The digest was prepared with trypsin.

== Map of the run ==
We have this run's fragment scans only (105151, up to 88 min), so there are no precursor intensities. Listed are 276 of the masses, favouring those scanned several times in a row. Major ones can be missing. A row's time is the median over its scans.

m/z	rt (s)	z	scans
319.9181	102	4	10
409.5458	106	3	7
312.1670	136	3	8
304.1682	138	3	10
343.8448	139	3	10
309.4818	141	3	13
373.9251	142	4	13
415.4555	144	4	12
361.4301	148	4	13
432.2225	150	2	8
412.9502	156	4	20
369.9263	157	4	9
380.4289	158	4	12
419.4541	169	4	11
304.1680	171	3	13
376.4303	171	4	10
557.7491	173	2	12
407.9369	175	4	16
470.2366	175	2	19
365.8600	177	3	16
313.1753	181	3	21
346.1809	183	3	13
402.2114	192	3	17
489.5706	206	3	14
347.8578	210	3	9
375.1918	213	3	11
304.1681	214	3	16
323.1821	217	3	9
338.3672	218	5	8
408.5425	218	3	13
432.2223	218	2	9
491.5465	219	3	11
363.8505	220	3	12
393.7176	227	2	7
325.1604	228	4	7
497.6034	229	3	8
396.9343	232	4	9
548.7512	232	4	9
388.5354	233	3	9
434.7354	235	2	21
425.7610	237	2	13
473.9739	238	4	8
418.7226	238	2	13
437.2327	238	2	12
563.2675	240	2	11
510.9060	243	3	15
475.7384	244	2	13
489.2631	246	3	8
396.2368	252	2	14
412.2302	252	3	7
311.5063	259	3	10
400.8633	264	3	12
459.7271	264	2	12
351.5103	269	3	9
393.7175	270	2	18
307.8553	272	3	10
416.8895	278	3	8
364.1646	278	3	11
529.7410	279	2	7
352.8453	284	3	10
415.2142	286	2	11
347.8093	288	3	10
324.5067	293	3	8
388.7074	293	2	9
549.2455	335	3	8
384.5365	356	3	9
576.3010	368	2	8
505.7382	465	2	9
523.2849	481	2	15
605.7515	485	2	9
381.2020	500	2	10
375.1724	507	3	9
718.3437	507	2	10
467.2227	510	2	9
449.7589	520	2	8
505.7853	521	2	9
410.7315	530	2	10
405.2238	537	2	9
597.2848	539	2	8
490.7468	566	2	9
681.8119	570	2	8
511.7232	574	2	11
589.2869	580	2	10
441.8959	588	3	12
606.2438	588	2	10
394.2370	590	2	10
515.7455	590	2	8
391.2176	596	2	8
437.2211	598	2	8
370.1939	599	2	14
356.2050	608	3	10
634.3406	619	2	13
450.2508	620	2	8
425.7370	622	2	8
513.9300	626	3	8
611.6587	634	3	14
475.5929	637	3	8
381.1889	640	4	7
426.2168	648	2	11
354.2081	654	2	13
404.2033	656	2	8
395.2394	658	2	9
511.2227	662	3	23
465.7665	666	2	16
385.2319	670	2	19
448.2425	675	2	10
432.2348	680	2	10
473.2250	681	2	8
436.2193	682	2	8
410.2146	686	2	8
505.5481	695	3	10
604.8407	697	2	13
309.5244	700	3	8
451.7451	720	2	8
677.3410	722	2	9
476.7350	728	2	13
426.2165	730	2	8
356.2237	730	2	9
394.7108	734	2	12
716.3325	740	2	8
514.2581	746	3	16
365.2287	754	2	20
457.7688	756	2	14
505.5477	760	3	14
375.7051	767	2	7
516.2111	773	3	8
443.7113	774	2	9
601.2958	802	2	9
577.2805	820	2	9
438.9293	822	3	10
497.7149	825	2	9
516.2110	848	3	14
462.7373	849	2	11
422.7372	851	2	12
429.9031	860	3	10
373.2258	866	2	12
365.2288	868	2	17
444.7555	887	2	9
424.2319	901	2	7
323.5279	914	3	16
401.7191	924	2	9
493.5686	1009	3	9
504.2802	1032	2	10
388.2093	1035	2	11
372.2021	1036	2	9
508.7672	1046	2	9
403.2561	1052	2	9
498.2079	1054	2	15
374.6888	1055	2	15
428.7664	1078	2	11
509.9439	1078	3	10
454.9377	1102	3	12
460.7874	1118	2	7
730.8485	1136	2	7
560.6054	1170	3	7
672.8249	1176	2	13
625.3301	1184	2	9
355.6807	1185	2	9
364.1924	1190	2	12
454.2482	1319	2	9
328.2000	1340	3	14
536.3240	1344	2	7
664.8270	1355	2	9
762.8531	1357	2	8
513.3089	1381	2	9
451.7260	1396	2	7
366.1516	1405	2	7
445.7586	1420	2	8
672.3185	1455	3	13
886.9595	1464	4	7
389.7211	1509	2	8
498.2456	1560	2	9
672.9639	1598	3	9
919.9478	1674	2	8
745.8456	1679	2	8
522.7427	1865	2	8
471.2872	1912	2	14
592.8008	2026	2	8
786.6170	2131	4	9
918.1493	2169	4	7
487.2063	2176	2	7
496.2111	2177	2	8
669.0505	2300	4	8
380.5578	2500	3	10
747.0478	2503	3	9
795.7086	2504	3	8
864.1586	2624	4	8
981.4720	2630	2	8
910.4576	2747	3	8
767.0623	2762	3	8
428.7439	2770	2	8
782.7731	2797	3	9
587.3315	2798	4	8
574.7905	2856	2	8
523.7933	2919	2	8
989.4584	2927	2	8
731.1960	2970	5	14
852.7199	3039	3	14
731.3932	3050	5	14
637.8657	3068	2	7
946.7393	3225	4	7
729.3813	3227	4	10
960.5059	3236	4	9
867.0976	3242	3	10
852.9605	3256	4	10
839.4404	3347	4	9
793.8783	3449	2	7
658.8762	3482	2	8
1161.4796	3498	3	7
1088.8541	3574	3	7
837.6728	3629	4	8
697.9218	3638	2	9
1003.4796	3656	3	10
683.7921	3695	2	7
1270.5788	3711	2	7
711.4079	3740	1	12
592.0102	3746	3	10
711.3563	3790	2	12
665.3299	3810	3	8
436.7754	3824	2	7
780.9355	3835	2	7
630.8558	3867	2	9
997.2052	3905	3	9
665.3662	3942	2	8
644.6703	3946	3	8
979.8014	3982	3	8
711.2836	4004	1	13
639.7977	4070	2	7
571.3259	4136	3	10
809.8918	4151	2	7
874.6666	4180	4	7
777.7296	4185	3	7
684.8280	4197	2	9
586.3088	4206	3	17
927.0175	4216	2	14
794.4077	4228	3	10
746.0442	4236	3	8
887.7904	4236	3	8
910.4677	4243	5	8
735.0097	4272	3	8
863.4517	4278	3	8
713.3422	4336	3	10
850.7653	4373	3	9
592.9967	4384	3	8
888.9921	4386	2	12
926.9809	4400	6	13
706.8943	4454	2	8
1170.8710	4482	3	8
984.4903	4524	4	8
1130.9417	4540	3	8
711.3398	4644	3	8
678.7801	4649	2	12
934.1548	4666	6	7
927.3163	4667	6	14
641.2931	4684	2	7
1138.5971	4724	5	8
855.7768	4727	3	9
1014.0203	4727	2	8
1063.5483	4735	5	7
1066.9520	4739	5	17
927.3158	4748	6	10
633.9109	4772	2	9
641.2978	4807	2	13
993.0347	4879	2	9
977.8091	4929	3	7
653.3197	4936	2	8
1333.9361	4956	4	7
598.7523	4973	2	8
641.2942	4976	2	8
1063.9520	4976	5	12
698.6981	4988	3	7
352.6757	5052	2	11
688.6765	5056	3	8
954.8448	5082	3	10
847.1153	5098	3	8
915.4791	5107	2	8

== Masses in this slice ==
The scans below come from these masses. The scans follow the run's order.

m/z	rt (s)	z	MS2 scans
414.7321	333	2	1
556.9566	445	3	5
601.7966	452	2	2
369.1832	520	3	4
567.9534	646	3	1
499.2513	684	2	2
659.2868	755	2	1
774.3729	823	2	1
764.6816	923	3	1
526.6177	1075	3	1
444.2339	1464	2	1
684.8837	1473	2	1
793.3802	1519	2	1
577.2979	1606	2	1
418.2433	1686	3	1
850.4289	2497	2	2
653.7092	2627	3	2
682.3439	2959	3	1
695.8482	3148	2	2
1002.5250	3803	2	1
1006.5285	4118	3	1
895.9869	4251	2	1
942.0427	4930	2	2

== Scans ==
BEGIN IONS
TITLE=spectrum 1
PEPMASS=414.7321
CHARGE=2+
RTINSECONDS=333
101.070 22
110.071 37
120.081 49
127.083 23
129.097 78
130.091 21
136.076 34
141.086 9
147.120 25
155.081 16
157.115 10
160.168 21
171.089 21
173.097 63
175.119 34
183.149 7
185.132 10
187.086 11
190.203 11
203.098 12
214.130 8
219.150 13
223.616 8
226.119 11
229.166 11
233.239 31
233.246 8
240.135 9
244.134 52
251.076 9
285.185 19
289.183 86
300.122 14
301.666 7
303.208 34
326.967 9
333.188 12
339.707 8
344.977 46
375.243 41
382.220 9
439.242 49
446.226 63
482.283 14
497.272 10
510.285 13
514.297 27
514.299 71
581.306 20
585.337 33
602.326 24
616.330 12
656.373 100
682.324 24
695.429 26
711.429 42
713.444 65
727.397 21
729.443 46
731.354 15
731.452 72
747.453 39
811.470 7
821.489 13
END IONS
Putative peptide: TAAAPIER (probable, 95%)
Ion assignments:
155.08 → b(2)-H2O
175.12 → y(1)
226.12 → b(3)-H2O
497.27 → y(4)-NH3
514.30 → y(4)
585.34 → y(5)
656.37 → y(6)

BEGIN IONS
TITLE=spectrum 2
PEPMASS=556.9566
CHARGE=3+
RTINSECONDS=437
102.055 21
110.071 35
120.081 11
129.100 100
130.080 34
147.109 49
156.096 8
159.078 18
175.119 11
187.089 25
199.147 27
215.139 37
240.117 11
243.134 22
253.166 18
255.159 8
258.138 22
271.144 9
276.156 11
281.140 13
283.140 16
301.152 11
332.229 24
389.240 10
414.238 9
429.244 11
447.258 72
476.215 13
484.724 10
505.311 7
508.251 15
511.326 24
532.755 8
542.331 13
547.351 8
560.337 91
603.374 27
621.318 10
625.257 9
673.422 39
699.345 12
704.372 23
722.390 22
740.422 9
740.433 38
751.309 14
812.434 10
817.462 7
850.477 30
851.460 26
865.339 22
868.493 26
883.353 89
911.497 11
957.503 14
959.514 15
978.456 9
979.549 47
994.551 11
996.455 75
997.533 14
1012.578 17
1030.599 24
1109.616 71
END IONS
Putative peptide: GEVSHDGSNLIIN[+0.9840]GKK (probable, 85%)
Ion assignments:
102.06 → immonium E
110.07 → immonium H
159.08 → a(2)
301.15 → internal-N[+0.9840]GK
332.23 → y(3)
414.24 → internal-IN[+0.9840]GK
429.24 → y(4)-H2O
447.26 → y(4)
560.34 → y(5)
625.26 → b(6)
673.42 → y(6)
751.31 → b(8)-H2O
865.34 → b(9)-H2O
883.35 → b(9)
996.46 → b(10)

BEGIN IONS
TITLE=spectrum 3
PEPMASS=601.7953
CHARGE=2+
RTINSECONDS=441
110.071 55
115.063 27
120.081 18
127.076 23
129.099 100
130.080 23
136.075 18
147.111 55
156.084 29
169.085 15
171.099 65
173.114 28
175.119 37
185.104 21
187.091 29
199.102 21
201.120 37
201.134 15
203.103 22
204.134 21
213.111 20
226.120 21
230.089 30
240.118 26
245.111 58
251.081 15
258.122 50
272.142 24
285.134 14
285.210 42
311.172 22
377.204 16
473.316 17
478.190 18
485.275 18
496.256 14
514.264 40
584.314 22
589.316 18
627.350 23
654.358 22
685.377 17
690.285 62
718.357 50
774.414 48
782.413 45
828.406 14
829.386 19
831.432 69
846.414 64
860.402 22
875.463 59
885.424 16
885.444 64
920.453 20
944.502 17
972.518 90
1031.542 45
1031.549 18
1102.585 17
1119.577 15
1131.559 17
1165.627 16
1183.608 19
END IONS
Putative peptide: GGDPTFIHTEK via the M+1 peak (secure, 99%)
Ion assignments:
110.07 → immonium H
120.08 → immonium F
147.11 → y(1)
377.20 → y(3)
496.26 → y(4)-H2O
514.26 → y(4)
627.35 → y(5)
774.41 → y(6)
875.46 → y(7)
972.52 → y(8)

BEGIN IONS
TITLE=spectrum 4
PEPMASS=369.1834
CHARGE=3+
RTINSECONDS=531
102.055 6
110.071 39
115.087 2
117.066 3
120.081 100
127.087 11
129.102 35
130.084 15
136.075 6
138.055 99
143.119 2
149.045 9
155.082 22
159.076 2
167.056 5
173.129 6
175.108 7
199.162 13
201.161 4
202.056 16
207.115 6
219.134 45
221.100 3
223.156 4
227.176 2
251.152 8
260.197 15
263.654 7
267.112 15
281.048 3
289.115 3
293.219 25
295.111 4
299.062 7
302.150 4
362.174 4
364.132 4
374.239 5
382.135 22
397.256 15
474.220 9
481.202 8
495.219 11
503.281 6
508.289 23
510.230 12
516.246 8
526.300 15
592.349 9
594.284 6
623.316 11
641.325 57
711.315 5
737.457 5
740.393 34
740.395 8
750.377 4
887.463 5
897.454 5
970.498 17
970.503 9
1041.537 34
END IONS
Putative peptide: AM[+15.9949]FVDEHLK (secure, 99%)
Ion assignments:
102.06 → immonium E
110.07 → immonium H
120.08 → immonium F
129.10 → y(1)-H2O
155.08 → b(2)-CH4SO
260.20 → y(2)
263.65 → y(4)^2
302.15 → b(3)-CH4SO
362.17 → internal-FVD
382.14 → internal-DEH
397.26 → y(3)
481.20 → internal-VDEH
495.22 → internal-DEHL
508.29 → y(4)-H2O
516.25 → b(5)-CH4SO
526.30 → y(4)
623.32 → y(5)-H2O
641.33 → y(5)
740.39 → y(6)
887.46 → y(7)
970.50 → y(8)-CH4SO

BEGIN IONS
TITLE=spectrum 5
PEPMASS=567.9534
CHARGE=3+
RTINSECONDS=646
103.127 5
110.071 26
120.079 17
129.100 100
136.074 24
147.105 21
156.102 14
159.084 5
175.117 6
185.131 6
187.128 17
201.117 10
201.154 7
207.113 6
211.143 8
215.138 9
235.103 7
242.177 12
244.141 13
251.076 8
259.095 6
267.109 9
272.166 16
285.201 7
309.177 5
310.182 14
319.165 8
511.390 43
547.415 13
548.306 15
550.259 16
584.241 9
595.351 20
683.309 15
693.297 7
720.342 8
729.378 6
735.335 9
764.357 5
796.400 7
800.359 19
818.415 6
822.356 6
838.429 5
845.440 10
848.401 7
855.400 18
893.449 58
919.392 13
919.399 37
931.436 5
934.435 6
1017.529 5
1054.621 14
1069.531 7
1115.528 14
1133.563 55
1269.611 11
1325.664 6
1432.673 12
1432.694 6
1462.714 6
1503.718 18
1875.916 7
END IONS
Putative peptide: VVAYAESHDQALVGDK (probable, 90%)
Ion assignments:
110.07 → immonium H
136.07 → immonium Y
319.17 → y(3)
845.44 → y(8)
1069.53 → y(10)
1269.61 → y(12)
1432.67 → y(13)
1503.72 → y(14)

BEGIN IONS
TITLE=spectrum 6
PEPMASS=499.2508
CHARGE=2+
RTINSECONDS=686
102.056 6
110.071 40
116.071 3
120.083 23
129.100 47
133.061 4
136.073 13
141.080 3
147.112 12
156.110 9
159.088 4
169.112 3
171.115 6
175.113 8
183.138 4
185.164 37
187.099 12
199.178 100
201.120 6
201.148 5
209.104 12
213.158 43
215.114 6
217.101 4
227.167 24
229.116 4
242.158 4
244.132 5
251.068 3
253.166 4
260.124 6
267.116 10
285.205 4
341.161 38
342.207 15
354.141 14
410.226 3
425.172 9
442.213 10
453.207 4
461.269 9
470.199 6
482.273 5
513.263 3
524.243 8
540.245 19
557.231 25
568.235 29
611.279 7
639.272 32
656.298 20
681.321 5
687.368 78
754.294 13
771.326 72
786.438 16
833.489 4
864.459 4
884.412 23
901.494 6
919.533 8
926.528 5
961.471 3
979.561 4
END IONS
Putative peptide: LLDVSEHAN (secure, 99%)
Ion assignments:
102.06 → immonium E
110.07 → immonium H
133.06 → y(1)
199.18 → a(2)
341.16 → y(3)
342.21 → b(3)
354.14 → internal-SEH
453.21 → internal-VSEH
470.20 → y(4)
557.23 → y(5)
639.27 → y(6)-NH3
656.30 → y(6)
754.29 → y(7)-NH3
771.33 → y(7)
884.41 → y(8)

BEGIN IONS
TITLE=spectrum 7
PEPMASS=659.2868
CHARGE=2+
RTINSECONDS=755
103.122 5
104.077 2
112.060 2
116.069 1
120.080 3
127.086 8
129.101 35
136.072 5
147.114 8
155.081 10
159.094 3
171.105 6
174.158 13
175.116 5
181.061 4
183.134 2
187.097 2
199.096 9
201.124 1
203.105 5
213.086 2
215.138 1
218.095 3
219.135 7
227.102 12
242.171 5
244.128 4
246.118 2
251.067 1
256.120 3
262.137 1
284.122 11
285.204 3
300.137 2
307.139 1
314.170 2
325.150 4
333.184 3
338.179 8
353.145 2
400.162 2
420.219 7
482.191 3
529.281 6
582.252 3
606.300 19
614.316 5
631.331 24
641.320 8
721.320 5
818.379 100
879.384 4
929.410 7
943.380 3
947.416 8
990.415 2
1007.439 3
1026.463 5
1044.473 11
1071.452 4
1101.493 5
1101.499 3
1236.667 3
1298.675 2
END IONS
Putative peptide: ESGPEPDWSSAR (secure, 99%)
Ion assignments:
127.09 → internal-GP-CO
155.08 → internal-GP
159.09 → immonium W
175.12 → y(1)
213.09 → internal-PD
227.10 → internal-PE
284.12 → internal-GPE
333.18 → y(3)
353.15 → b(4)-H2O
420.22 → y(4)
482.19 → b(5)-H2O
606.30 → y(5)
721.32 → y(6)
818.38 → y(7)
929.41 → y(8)-H2O
947.42 → y(8)
1026.46 → y(9)-H2O
1044.47 → y(9)
1101.49 → y(10)

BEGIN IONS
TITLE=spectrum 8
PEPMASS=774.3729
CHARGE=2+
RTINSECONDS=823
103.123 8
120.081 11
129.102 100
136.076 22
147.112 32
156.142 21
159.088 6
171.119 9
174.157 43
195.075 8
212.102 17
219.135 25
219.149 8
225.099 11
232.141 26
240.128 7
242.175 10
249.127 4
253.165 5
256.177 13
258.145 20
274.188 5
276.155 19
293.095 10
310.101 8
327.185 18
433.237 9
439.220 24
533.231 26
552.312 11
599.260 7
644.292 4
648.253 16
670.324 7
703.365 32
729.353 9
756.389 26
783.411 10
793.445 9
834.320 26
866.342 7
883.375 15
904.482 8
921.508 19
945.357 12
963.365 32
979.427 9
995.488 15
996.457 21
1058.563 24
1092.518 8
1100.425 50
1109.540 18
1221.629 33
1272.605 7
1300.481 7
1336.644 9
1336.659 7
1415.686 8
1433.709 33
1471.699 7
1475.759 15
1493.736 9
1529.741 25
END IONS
Putative peptide: NPDYHQQLLYEK (probable, 90%)
Ion assignments:
129.10 → y(1)-H2O
136.08 → immonium Y
147.11 → y(1)
195.08 → b(2)-NH3
212.10 → b(2)
258.15 → y(2)-H2O
276.16 → y(2)
310.10 → b(3)-NH3
439.22 → y(3)
552.31 → y(4)
793.45 → y(6)
866.34 → b(7)-NH3
883.38 → b(7)
904.48 → y(7)-NH3
921.51 → y(7)
979.43 → b(8)-NH3
996.46 → b(8)
1058.56 → y(8)
1092.52 → b(9)-NH3
1109.54 → b(9)
1221.63 → y(9)
1272.61 → b(10)
1336.66 → y(10)
1415.69 → y(11)-H2O
1433.71 → y(11)

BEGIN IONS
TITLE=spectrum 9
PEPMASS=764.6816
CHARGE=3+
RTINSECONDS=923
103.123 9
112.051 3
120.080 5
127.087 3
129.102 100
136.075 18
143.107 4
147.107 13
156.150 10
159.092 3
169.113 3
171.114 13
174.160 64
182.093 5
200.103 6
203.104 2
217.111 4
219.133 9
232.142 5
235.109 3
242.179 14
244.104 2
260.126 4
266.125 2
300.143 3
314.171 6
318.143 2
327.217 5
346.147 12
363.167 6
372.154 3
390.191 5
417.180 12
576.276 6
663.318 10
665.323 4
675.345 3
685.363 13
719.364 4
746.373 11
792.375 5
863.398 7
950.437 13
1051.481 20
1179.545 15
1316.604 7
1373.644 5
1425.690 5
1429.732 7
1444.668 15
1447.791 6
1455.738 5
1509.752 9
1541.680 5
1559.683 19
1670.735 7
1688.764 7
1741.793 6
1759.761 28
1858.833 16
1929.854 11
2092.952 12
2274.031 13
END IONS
Putative peptide: QAYAVAEN[+0.9840]AGHQTSAESWGTGR (probable, 95%)
Ion assignments:
136.08 → immonium Y
159.09 → immonium W
182.09 → b(2)-H2O
200.10 → b(2)
232.14 → y(2)
260.13 → internal-TSA
266.13 → internal-AGH
363.17 → b(3)
417.18 → b(4)-NH3
663.32 → y(6)
792.38 → y(7)
863.40 → y(8)
950.44 → y(9)
1051.48 → y(10)
1179.55 → y(11)
1316.60 → y(12)
1373.64 → y(13)
1444.67 → y(14)
1541.68 → y(15)-H2O
1559.68 → y(15)
1670.74 → y(16)-H2O
1759.76 → y(17)
1858.83 → y(18)
1929.85 → y(19)
2092.95 → y(20)

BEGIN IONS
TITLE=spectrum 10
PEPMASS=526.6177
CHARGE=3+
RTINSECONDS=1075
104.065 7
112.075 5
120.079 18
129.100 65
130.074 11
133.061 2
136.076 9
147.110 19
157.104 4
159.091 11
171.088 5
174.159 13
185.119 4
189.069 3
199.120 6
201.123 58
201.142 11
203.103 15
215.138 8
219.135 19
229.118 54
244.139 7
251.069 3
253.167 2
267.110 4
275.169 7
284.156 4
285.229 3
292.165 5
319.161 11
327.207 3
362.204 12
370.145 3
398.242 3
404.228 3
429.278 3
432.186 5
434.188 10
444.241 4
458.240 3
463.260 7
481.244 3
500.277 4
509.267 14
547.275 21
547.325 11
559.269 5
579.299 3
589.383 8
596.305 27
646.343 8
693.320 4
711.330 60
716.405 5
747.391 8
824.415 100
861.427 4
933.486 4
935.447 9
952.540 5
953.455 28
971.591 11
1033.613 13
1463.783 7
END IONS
Putative peptide: KQFIQANTVIDGDK via the M+1 peak (probable, 90%)
Ion assignments:
120.08 → b(2)-H2O^2
129.10 → y(1)-H2O
147.11 → y(1)
319.16 → y(3)
404.23 → b(3)
434.19 → y(4)
500.28 → b(4)-NH3
547.28 → y(5)
646.34 → y(6)
716.41 → b(6)
747.39 → y(7)
861.43 → y(8)

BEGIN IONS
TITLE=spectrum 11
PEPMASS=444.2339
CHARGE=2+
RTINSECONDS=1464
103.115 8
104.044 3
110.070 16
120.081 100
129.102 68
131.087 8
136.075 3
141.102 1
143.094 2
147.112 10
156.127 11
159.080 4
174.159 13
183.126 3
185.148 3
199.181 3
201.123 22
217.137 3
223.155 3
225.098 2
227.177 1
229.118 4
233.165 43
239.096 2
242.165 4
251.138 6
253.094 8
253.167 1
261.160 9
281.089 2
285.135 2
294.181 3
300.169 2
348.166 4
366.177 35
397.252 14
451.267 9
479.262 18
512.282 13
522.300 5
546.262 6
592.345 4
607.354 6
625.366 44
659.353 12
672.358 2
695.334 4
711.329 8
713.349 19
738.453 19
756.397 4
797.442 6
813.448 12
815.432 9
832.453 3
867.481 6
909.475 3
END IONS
Putative peptide: DLIDHFK (uncertain, 50%)
Ion assignments:
110.07 → immonium H
120.08 → immonium F
129.10 → y(1)-H2O
147.11 → y(1)
201.12 → a(2)
229.12 → b(2)
294.18 → y(2)
366.18 → internal-IDH
479.26 → internal-LIDH
546.26 → y(4)
659.35 → y(5)

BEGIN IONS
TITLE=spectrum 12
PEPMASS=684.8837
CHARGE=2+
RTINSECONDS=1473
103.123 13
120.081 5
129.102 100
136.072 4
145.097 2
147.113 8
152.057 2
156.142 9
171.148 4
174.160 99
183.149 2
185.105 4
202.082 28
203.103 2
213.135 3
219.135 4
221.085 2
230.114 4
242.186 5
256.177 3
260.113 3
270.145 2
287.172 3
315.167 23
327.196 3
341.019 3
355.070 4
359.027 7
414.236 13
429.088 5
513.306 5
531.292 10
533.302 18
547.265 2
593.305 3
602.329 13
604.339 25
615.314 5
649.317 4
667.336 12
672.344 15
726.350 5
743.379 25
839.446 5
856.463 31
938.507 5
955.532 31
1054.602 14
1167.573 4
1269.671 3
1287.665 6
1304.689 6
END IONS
Putative peptide: SNIVVIAATNRPN (secure, 99%)
Ion assignments:
202.08 → b(2)
230.11 → y(2)
287.17 → a(3)
315.17 → b(3)
414.24 → b(4)
513.31 → b(5)
672.34 → y(6)
726.35 → y(7)-NH3
743.38 → y(7)
856.46 → y(8)
938.51 → y(9)-NH3
955.53 → y(9)
1054.60 → y(10)

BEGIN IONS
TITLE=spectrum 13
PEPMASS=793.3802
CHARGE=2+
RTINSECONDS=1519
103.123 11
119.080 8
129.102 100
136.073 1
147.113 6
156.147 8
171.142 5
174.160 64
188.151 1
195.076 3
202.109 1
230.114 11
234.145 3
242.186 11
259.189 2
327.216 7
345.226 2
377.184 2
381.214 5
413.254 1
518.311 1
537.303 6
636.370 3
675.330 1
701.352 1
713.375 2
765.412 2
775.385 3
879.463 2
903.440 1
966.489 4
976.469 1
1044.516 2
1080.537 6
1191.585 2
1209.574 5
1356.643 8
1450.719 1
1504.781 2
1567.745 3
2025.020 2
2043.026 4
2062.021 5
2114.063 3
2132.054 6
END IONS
Putative peptide: TQFENSNEVGVFSK (secure, 99%)
Ion assignments:
129.10 → y(1)-H2O
147.11 → y(1)
230.11 → b(2)
234.15 → y(2)
377.18 → b(3)
381.21 → y(3)
537.30 → y(5)
636.37 → y(6)
765.41 → y(7)
879.46 → y(8)
966.49 → y(9)
1080.54 → y(10)
1209.57 → y(11)
1356.64 → y(12)

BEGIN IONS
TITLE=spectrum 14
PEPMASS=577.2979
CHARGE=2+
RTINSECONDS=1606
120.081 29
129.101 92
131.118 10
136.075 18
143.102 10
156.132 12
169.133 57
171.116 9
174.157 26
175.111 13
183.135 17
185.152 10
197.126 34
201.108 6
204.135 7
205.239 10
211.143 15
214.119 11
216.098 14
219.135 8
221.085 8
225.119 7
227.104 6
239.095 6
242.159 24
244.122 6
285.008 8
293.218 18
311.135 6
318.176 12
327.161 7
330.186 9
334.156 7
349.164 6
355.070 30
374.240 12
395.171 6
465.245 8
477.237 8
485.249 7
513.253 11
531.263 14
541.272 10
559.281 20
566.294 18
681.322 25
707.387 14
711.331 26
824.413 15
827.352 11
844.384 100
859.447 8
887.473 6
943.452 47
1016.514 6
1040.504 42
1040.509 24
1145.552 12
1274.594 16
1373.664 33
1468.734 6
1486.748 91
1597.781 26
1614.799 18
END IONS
Putative peptide: IPVYDTFNGK (secure, 99%)
Ion assignments:
120.08 → immonium F
129.10 → y(1)-H2O
136.08 → immonium Y
204.14 → y(2)
211.14 → b(2)
318.18 → y(3)
465.25 → y(4)
566.29 → y(5)
681.32 → y(6)
827.35 → y(7)-NH3
844.38 → y(7)
943.45 → y(8)
1040.50 → y(9)

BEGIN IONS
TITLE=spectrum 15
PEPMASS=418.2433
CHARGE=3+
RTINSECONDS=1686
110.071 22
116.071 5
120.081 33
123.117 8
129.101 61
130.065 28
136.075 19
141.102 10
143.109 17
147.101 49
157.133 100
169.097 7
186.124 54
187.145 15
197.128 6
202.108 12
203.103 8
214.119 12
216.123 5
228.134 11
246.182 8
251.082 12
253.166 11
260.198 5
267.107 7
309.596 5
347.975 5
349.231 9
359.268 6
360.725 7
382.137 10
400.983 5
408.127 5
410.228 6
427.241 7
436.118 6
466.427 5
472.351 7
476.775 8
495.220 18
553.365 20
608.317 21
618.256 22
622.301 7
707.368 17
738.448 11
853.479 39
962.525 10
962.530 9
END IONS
Putative peptide: ALNVDEHLLVK via the M+2 peak (probable, 90%)
Ion assignments:
110.07 → immonium H
129.10 → y(1)-H2O
157.13 → a(2)
246.18 → y(2)
359.27 → y(3)
360.73 → y(6)-H2O^2
382.14 → internal-DEH
427.24 → y(7)^2
472.35 → y(4)
476.78 → y(8)^2
495.22 → internal-DEHL
738.45 → y(6)
853.48 → y(7)

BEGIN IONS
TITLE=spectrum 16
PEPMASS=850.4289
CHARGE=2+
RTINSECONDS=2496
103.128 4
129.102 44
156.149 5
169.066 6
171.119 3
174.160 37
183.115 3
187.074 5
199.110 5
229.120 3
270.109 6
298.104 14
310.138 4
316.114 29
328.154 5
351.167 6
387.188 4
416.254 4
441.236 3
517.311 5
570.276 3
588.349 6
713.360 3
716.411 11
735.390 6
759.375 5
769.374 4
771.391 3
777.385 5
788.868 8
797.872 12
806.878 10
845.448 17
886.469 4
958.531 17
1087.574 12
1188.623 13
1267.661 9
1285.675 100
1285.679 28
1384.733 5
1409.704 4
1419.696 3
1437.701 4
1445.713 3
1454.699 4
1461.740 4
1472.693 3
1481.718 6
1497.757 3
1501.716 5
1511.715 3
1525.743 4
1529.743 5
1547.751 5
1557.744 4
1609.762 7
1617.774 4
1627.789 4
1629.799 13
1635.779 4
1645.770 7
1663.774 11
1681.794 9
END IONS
Putative peptide: EGEVPTELEQATGLAR (secure, 99%)
Ion assignments:
187.07 → b(2)
229.12 → internal-EV
298.10 → b(3)-H2O
316.11 → b(3)
441.24 → internal-PTEL
517.31 → y(5)
570.28 → internal-PTELE
588.35 → y(6)
716.41 → y(7)
777.39 → y(15)-NH3^2
845.45 → y(8)
958.53 → y(9)
1087.57 → y(10)
1188.62 → y(11)
1267.66 → y(12)-H2O
1285.68 → y(12)
1384.73 → y(13)
1454.70 → b(14)
1525.74 → b(15)

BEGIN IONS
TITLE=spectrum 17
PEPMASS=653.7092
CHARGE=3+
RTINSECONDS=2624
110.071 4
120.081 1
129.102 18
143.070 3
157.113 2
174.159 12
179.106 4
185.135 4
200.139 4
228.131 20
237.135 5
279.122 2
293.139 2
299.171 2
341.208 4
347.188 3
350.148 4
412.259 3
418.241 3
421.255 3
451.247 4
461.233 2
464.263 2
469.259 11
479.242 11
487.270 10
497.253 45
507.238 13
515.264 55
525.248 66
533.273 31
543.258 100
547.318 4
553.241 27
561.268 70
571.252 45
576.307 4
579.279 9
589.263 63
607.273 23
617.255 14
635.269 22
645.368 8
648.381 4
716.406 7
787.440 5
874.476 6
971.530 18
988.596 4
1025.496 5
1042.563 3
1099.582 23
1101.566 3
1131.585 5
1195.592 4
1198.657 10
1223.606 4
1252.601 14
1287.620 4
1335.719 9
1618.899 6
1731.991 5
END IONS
Putative peptide: LNIAIVHVGAPSAALNAATR (secure, 99%)
Ion assignments:
110.07 → immonium H
200.14 → a(2)
228.13 → b(2)
299.17 → internal-NIA
412.26 → b(4)
418.24 → y(4)
421.26 → internal-AIVH
515.26 → y(5)-NH3
645.37 → y(6)
716.41 → y(7)
787.44 → y(8)
874.48 → y(9)
971.53 → y(10)
988.60 → b(10)
1042.56 → y(11)
1099.58 → y(12)
1198.66 → y(13)
1335.72 → y(14)
1618.90 → y(17)
1731.99 → y(18)

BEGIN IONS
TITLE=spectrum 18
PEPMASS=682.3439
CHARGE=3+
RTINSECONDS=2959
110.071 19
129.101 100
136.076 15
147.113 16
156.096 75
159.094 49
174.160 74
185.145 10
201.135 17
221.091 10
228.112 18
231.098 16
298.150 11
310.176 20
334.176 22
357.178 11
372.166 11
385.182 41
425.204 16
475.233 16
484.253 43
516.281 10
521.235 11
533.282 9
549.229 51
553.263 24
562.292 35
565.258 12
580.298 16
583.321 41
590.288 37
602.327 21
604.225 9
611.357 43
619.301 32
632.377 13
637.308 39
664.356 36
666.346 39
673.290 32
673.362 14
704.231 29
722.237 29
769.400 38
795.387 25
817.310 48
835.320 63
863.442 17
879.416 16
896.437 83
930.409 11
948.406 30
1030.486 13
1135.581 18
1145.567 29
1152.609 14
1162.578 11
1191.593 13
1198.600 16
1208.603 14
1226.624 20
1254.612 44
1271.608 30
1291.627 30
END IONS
Putative peptide: YGLVQIDGDSVTELQDYK via the M+2 peak (probable, 90%)
Ion assignments:
136.08 → immonium Y
147.11 → y(1)
221.09 → b(2)
310.18 → y(2)
334.18 → b(3)
425.20 → y(3)
553.26 → y(4)
590.29 → y(10)-H2O^2
666.35 → y(5)
795.39 → y(6)
879.42 → y(7)-NH3
896.44 → y(7)
1030.49 → b(10)-H2O

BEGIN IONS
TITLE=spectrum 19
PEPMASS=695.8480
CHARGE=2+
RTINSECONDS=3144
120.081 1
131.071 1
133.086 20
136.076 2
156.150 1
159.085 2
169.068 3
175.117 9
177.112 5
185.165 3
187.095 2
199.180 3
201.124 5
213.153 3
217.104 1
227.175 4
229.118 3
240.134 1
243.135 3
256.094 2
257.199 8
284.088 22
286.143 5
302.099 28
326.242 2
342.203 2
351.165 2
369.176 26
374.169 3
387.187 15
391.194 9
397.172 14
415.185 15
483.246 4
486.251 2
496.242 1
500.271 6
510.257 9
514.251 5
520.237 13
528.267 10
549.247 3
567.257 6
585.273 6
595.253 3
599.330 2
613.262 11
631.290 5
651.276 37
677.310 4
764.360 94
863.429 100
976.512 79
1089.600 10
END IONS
Putative peptide: EGDILVLMESER (secure, 99%)
Ion assignments:
175.12 → y(1)
199.18 → internal-IL-CO
201.12 → internal-DI-CO
227.18 → internal-IL
229.12 → internal-DI
284.09 → b(3)-H2O
302.10 → b(3)
326.24 → internal-ILV
342.20 → internal-DIL
374.17 → y(3)-NH3
387.19 → a(4)
391.19 → y(3)
397.17 → b(4)-H2O
415.19 → b(4)
500.27 → a(5)
510.26 → b(5)-H2O
520.24 → y(4)
528.27 → b(5)
651.28 → y(5)
764.36 → y(6)
863.43 → y(7)
976.51 → y(8)
1089.60 → y(9)

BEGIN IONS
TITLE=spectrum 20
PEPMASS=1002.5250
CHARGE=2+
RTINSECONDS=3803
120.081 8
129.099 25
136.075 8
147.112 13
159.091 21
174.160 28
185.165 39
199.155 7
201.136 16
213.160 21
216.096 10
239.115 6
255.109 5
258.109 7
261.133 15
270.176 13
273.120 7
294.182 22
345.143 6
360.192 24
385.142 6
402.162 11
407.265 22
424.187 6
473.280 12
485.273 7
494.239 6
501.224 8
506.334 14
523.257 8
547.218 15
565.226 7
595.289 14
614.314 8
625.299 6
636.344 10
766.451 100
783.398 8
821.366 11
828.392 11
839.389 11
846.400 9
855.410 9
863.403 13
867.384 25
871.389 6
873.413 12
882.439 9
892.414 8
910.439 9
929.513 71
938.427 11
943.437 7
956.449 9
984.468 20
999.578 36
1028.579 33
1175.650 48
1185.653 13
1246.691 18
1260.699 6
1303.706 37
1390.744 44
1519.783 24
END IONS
Putative peptide: IVGSQESGAFVYPYVIFK (secure, 99%)
Ion assignments:
120.08 → immonium F
136.08 → immonium Y
147.11 → y(1)
185.17 → a(2)
213.16 → b(2)
216.10 → internal-SQ
255.11 → internal-GSQ-H2O
258.11 → internal-QE
273.12 → internal-GSQ
294.18 → y(2)
345.14 → internal-SQE
360.19 → internal-VYP
402.16 → internal-GSQE
407.27 → y(3)
424.19 → internal-YPY
485.27 → b(5)
506.33 → y(4)
523.26 → internal-VYPY
614.31 → b(6)
766.45 → y(6)
929.51 → y(7)
1028.58 → y(8)
1175.65 → y(9)
1246.69 → y(10)
1303.71 → y(11)
1390.74 → y(12)
1519.78 → y(13)

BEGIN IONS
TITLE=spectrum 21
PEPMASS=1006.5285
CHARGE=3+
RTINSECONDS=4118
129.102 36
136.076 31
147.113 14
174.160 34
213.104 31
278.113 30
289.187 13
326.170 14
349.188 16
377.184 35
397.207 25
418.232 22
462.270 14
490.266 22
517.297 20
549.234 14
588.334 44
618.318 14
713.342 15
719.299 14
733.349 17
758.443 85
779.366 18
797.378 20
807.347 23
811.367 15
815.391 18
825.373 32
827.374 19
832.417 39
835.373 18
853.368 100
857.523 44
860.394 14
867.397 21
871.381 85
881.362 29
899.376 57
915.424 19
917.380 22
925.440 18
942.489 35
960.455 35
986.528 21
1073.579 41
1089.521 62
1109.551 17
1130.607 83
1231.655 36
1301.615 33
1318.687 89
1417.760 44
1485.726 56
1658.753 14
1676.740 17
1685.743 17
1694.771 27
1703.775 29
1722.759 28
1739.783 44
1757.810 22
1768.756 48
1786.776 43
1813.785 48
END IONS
Putative peptide: GGYVLQDVEQPDIAIVSTGSEVGIAVEAAK via the M+2 peak (secure, 99%)
Ion assignments:
129.10 → y(1)-H2O
136.08 → immonium Y
147.11 → y(1)
278.11 → b(3)
289.19 → y(3)
326.17 → internal-PDI
349.19 → a(4)
377.18 → b(4)
397.21 → internal-PDIA
418.23 → y(4)
462.27 → a(5)
490.27 → b(5)
517.30 → y(5)
588.33 → y(6)
618.32 → b(6)
733.35 → b(7)
758.44 → y(8)
815.39 → b(8)-NH3
832.42 → b(8)
857.52 → y(9)
1073.58 → y(11)
1089.52 → b(10)
1130.61 → y(12)
1231.66 → y(13)
1301.62 → b(12)
1318.69 → y(14)
1417.76 → y(15)
1485.73 → b(14)

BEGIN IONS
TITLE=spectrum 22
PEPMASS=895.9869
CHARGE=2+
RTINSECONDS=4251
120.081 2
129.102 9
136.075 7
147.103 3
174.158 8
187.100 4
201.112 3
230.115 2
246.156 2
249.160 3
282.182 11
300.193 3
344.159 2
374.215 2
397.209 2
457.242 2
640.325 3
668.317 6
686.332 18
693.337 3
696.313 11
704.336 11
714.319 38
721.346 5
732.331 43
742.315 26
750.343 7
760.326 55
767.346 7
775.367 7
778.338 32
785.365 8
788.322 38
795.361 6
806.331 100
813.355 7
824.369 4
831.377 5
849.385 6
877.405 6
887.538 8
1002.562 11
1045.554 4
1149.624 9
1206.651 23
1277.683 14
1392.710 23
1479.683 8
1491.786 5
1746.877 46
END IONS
Putative peptide: VSIVDAGFDSISLLQAR (secure, 99%)
Ion assignments:
120.08 → immonium F
246.16 → y(2)
282.18 → b(3)-H2O
300.19 → b(3)
374.22 → y(3)
887.54 → y(8)
1002.56 → y(9)
1149.62 → y(10)
1206.65 → y(11)
1277.68 → y(12)
1392.71 → y(13)
1491.79 → y(14)

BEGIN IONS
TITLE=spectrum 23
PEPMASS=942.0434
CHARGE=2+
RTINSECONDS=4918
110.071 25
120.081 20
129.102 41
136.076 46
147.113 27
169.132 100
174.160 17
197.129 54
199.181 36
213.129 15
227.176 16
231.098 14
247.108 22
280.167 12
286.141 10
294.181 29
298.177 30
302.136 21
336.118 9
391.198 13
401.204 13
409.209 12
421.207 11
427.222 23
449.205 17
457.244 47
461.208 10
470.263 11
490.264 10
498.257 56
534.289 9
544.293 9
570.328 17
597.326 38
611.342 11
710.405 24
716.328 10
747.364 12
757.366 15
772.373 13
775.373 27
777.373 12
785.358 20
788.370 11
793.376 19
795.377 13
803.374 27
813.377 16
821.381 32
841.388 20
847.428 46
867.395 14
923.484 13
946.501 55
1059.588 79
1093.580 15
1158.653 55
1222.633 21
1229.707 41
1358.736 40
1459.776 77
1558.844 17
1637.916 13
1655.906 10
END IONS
Putative peptide: LIPVTEAVLVNYIYFK via the M+1 peak (probable, 90%)
Ion assignments:
120.08 → immonium F
129.10 → y(1)-H2O
136.08 → immonium Y
147.11 → y(1)
169.13 → internal-PV-CO
197.13 → internal-PV
199.18 → a(2)
227.18 → b(2)
231.10 → internal-TE
280.17 → internal-PVT-H2O
294.18 → y(2)
298.18 → internal-PVT
302.14 → internal-TEA
391.20 → internal-NYI
401.20 → internal-VTEA
457.24 → y(3)
490.26 → internal-LVNY
498.26 → internal-PVTEA
570.33 → y(4)
597.33 → internal-PVTEAV
847.43 → y(6)
946.50 → y(7)
1059.59 → y(8)
1158.65 → y(9)
1358.74 → y(11)
1459.78 → y(12)
1558.84 → y(13)
1655.91 → y(14)

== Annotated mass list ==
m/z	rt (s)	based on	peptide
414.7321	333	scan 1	TAAAPIER
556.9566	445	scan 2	GEVSHDGSNLIIN[+0.9840]GKK
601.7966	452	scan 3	GGDPTFIHTEK via the M+1 peak
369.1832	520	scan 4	AM[+15.9949]FVDEHLK
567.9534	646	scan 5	VVAYAESHDQALVGDK
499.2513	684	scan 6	LLDVSEHAN
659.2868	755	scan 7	ESGPEPDWSSAR
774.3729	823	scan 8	NPDYHQQLLYEK
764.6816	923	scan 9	QAYAVAEN[+0.9840]AGHQTSAESWGTGR
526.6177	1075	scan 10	KQFIQANTVIDGDK via the M+1 peak
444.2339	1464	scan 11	DLIDHFK (uncertain)
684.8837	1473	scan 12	SNIVVIAATNRPN
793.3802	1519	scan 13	TQFENSNEVGVFSK
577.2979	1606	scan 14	IPVYDTFNGK
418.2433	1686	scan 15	ALNVDEHLLVK via the M+2 peak
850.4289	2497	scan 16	EGEVPTELEQATGLAR
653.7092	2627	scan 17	LNIAIVHVGAPSAALNAATR
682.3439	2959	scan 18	YGLVQIDGDSVTELQDYK via the M+2 peak
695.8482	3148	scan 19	EGDILVLMESER
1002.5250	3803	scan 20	IVGSQESGAFVYPYVIFK
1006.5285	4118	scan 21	GGYVLQDVEQPDIAIVSTGSEVGIAVEAAK via the M+2 peak
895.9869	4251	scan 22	VSIVDAGFDSISLLQAR
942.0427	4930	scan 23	LIPVTEAVLVNYIYFK via the M+1 peak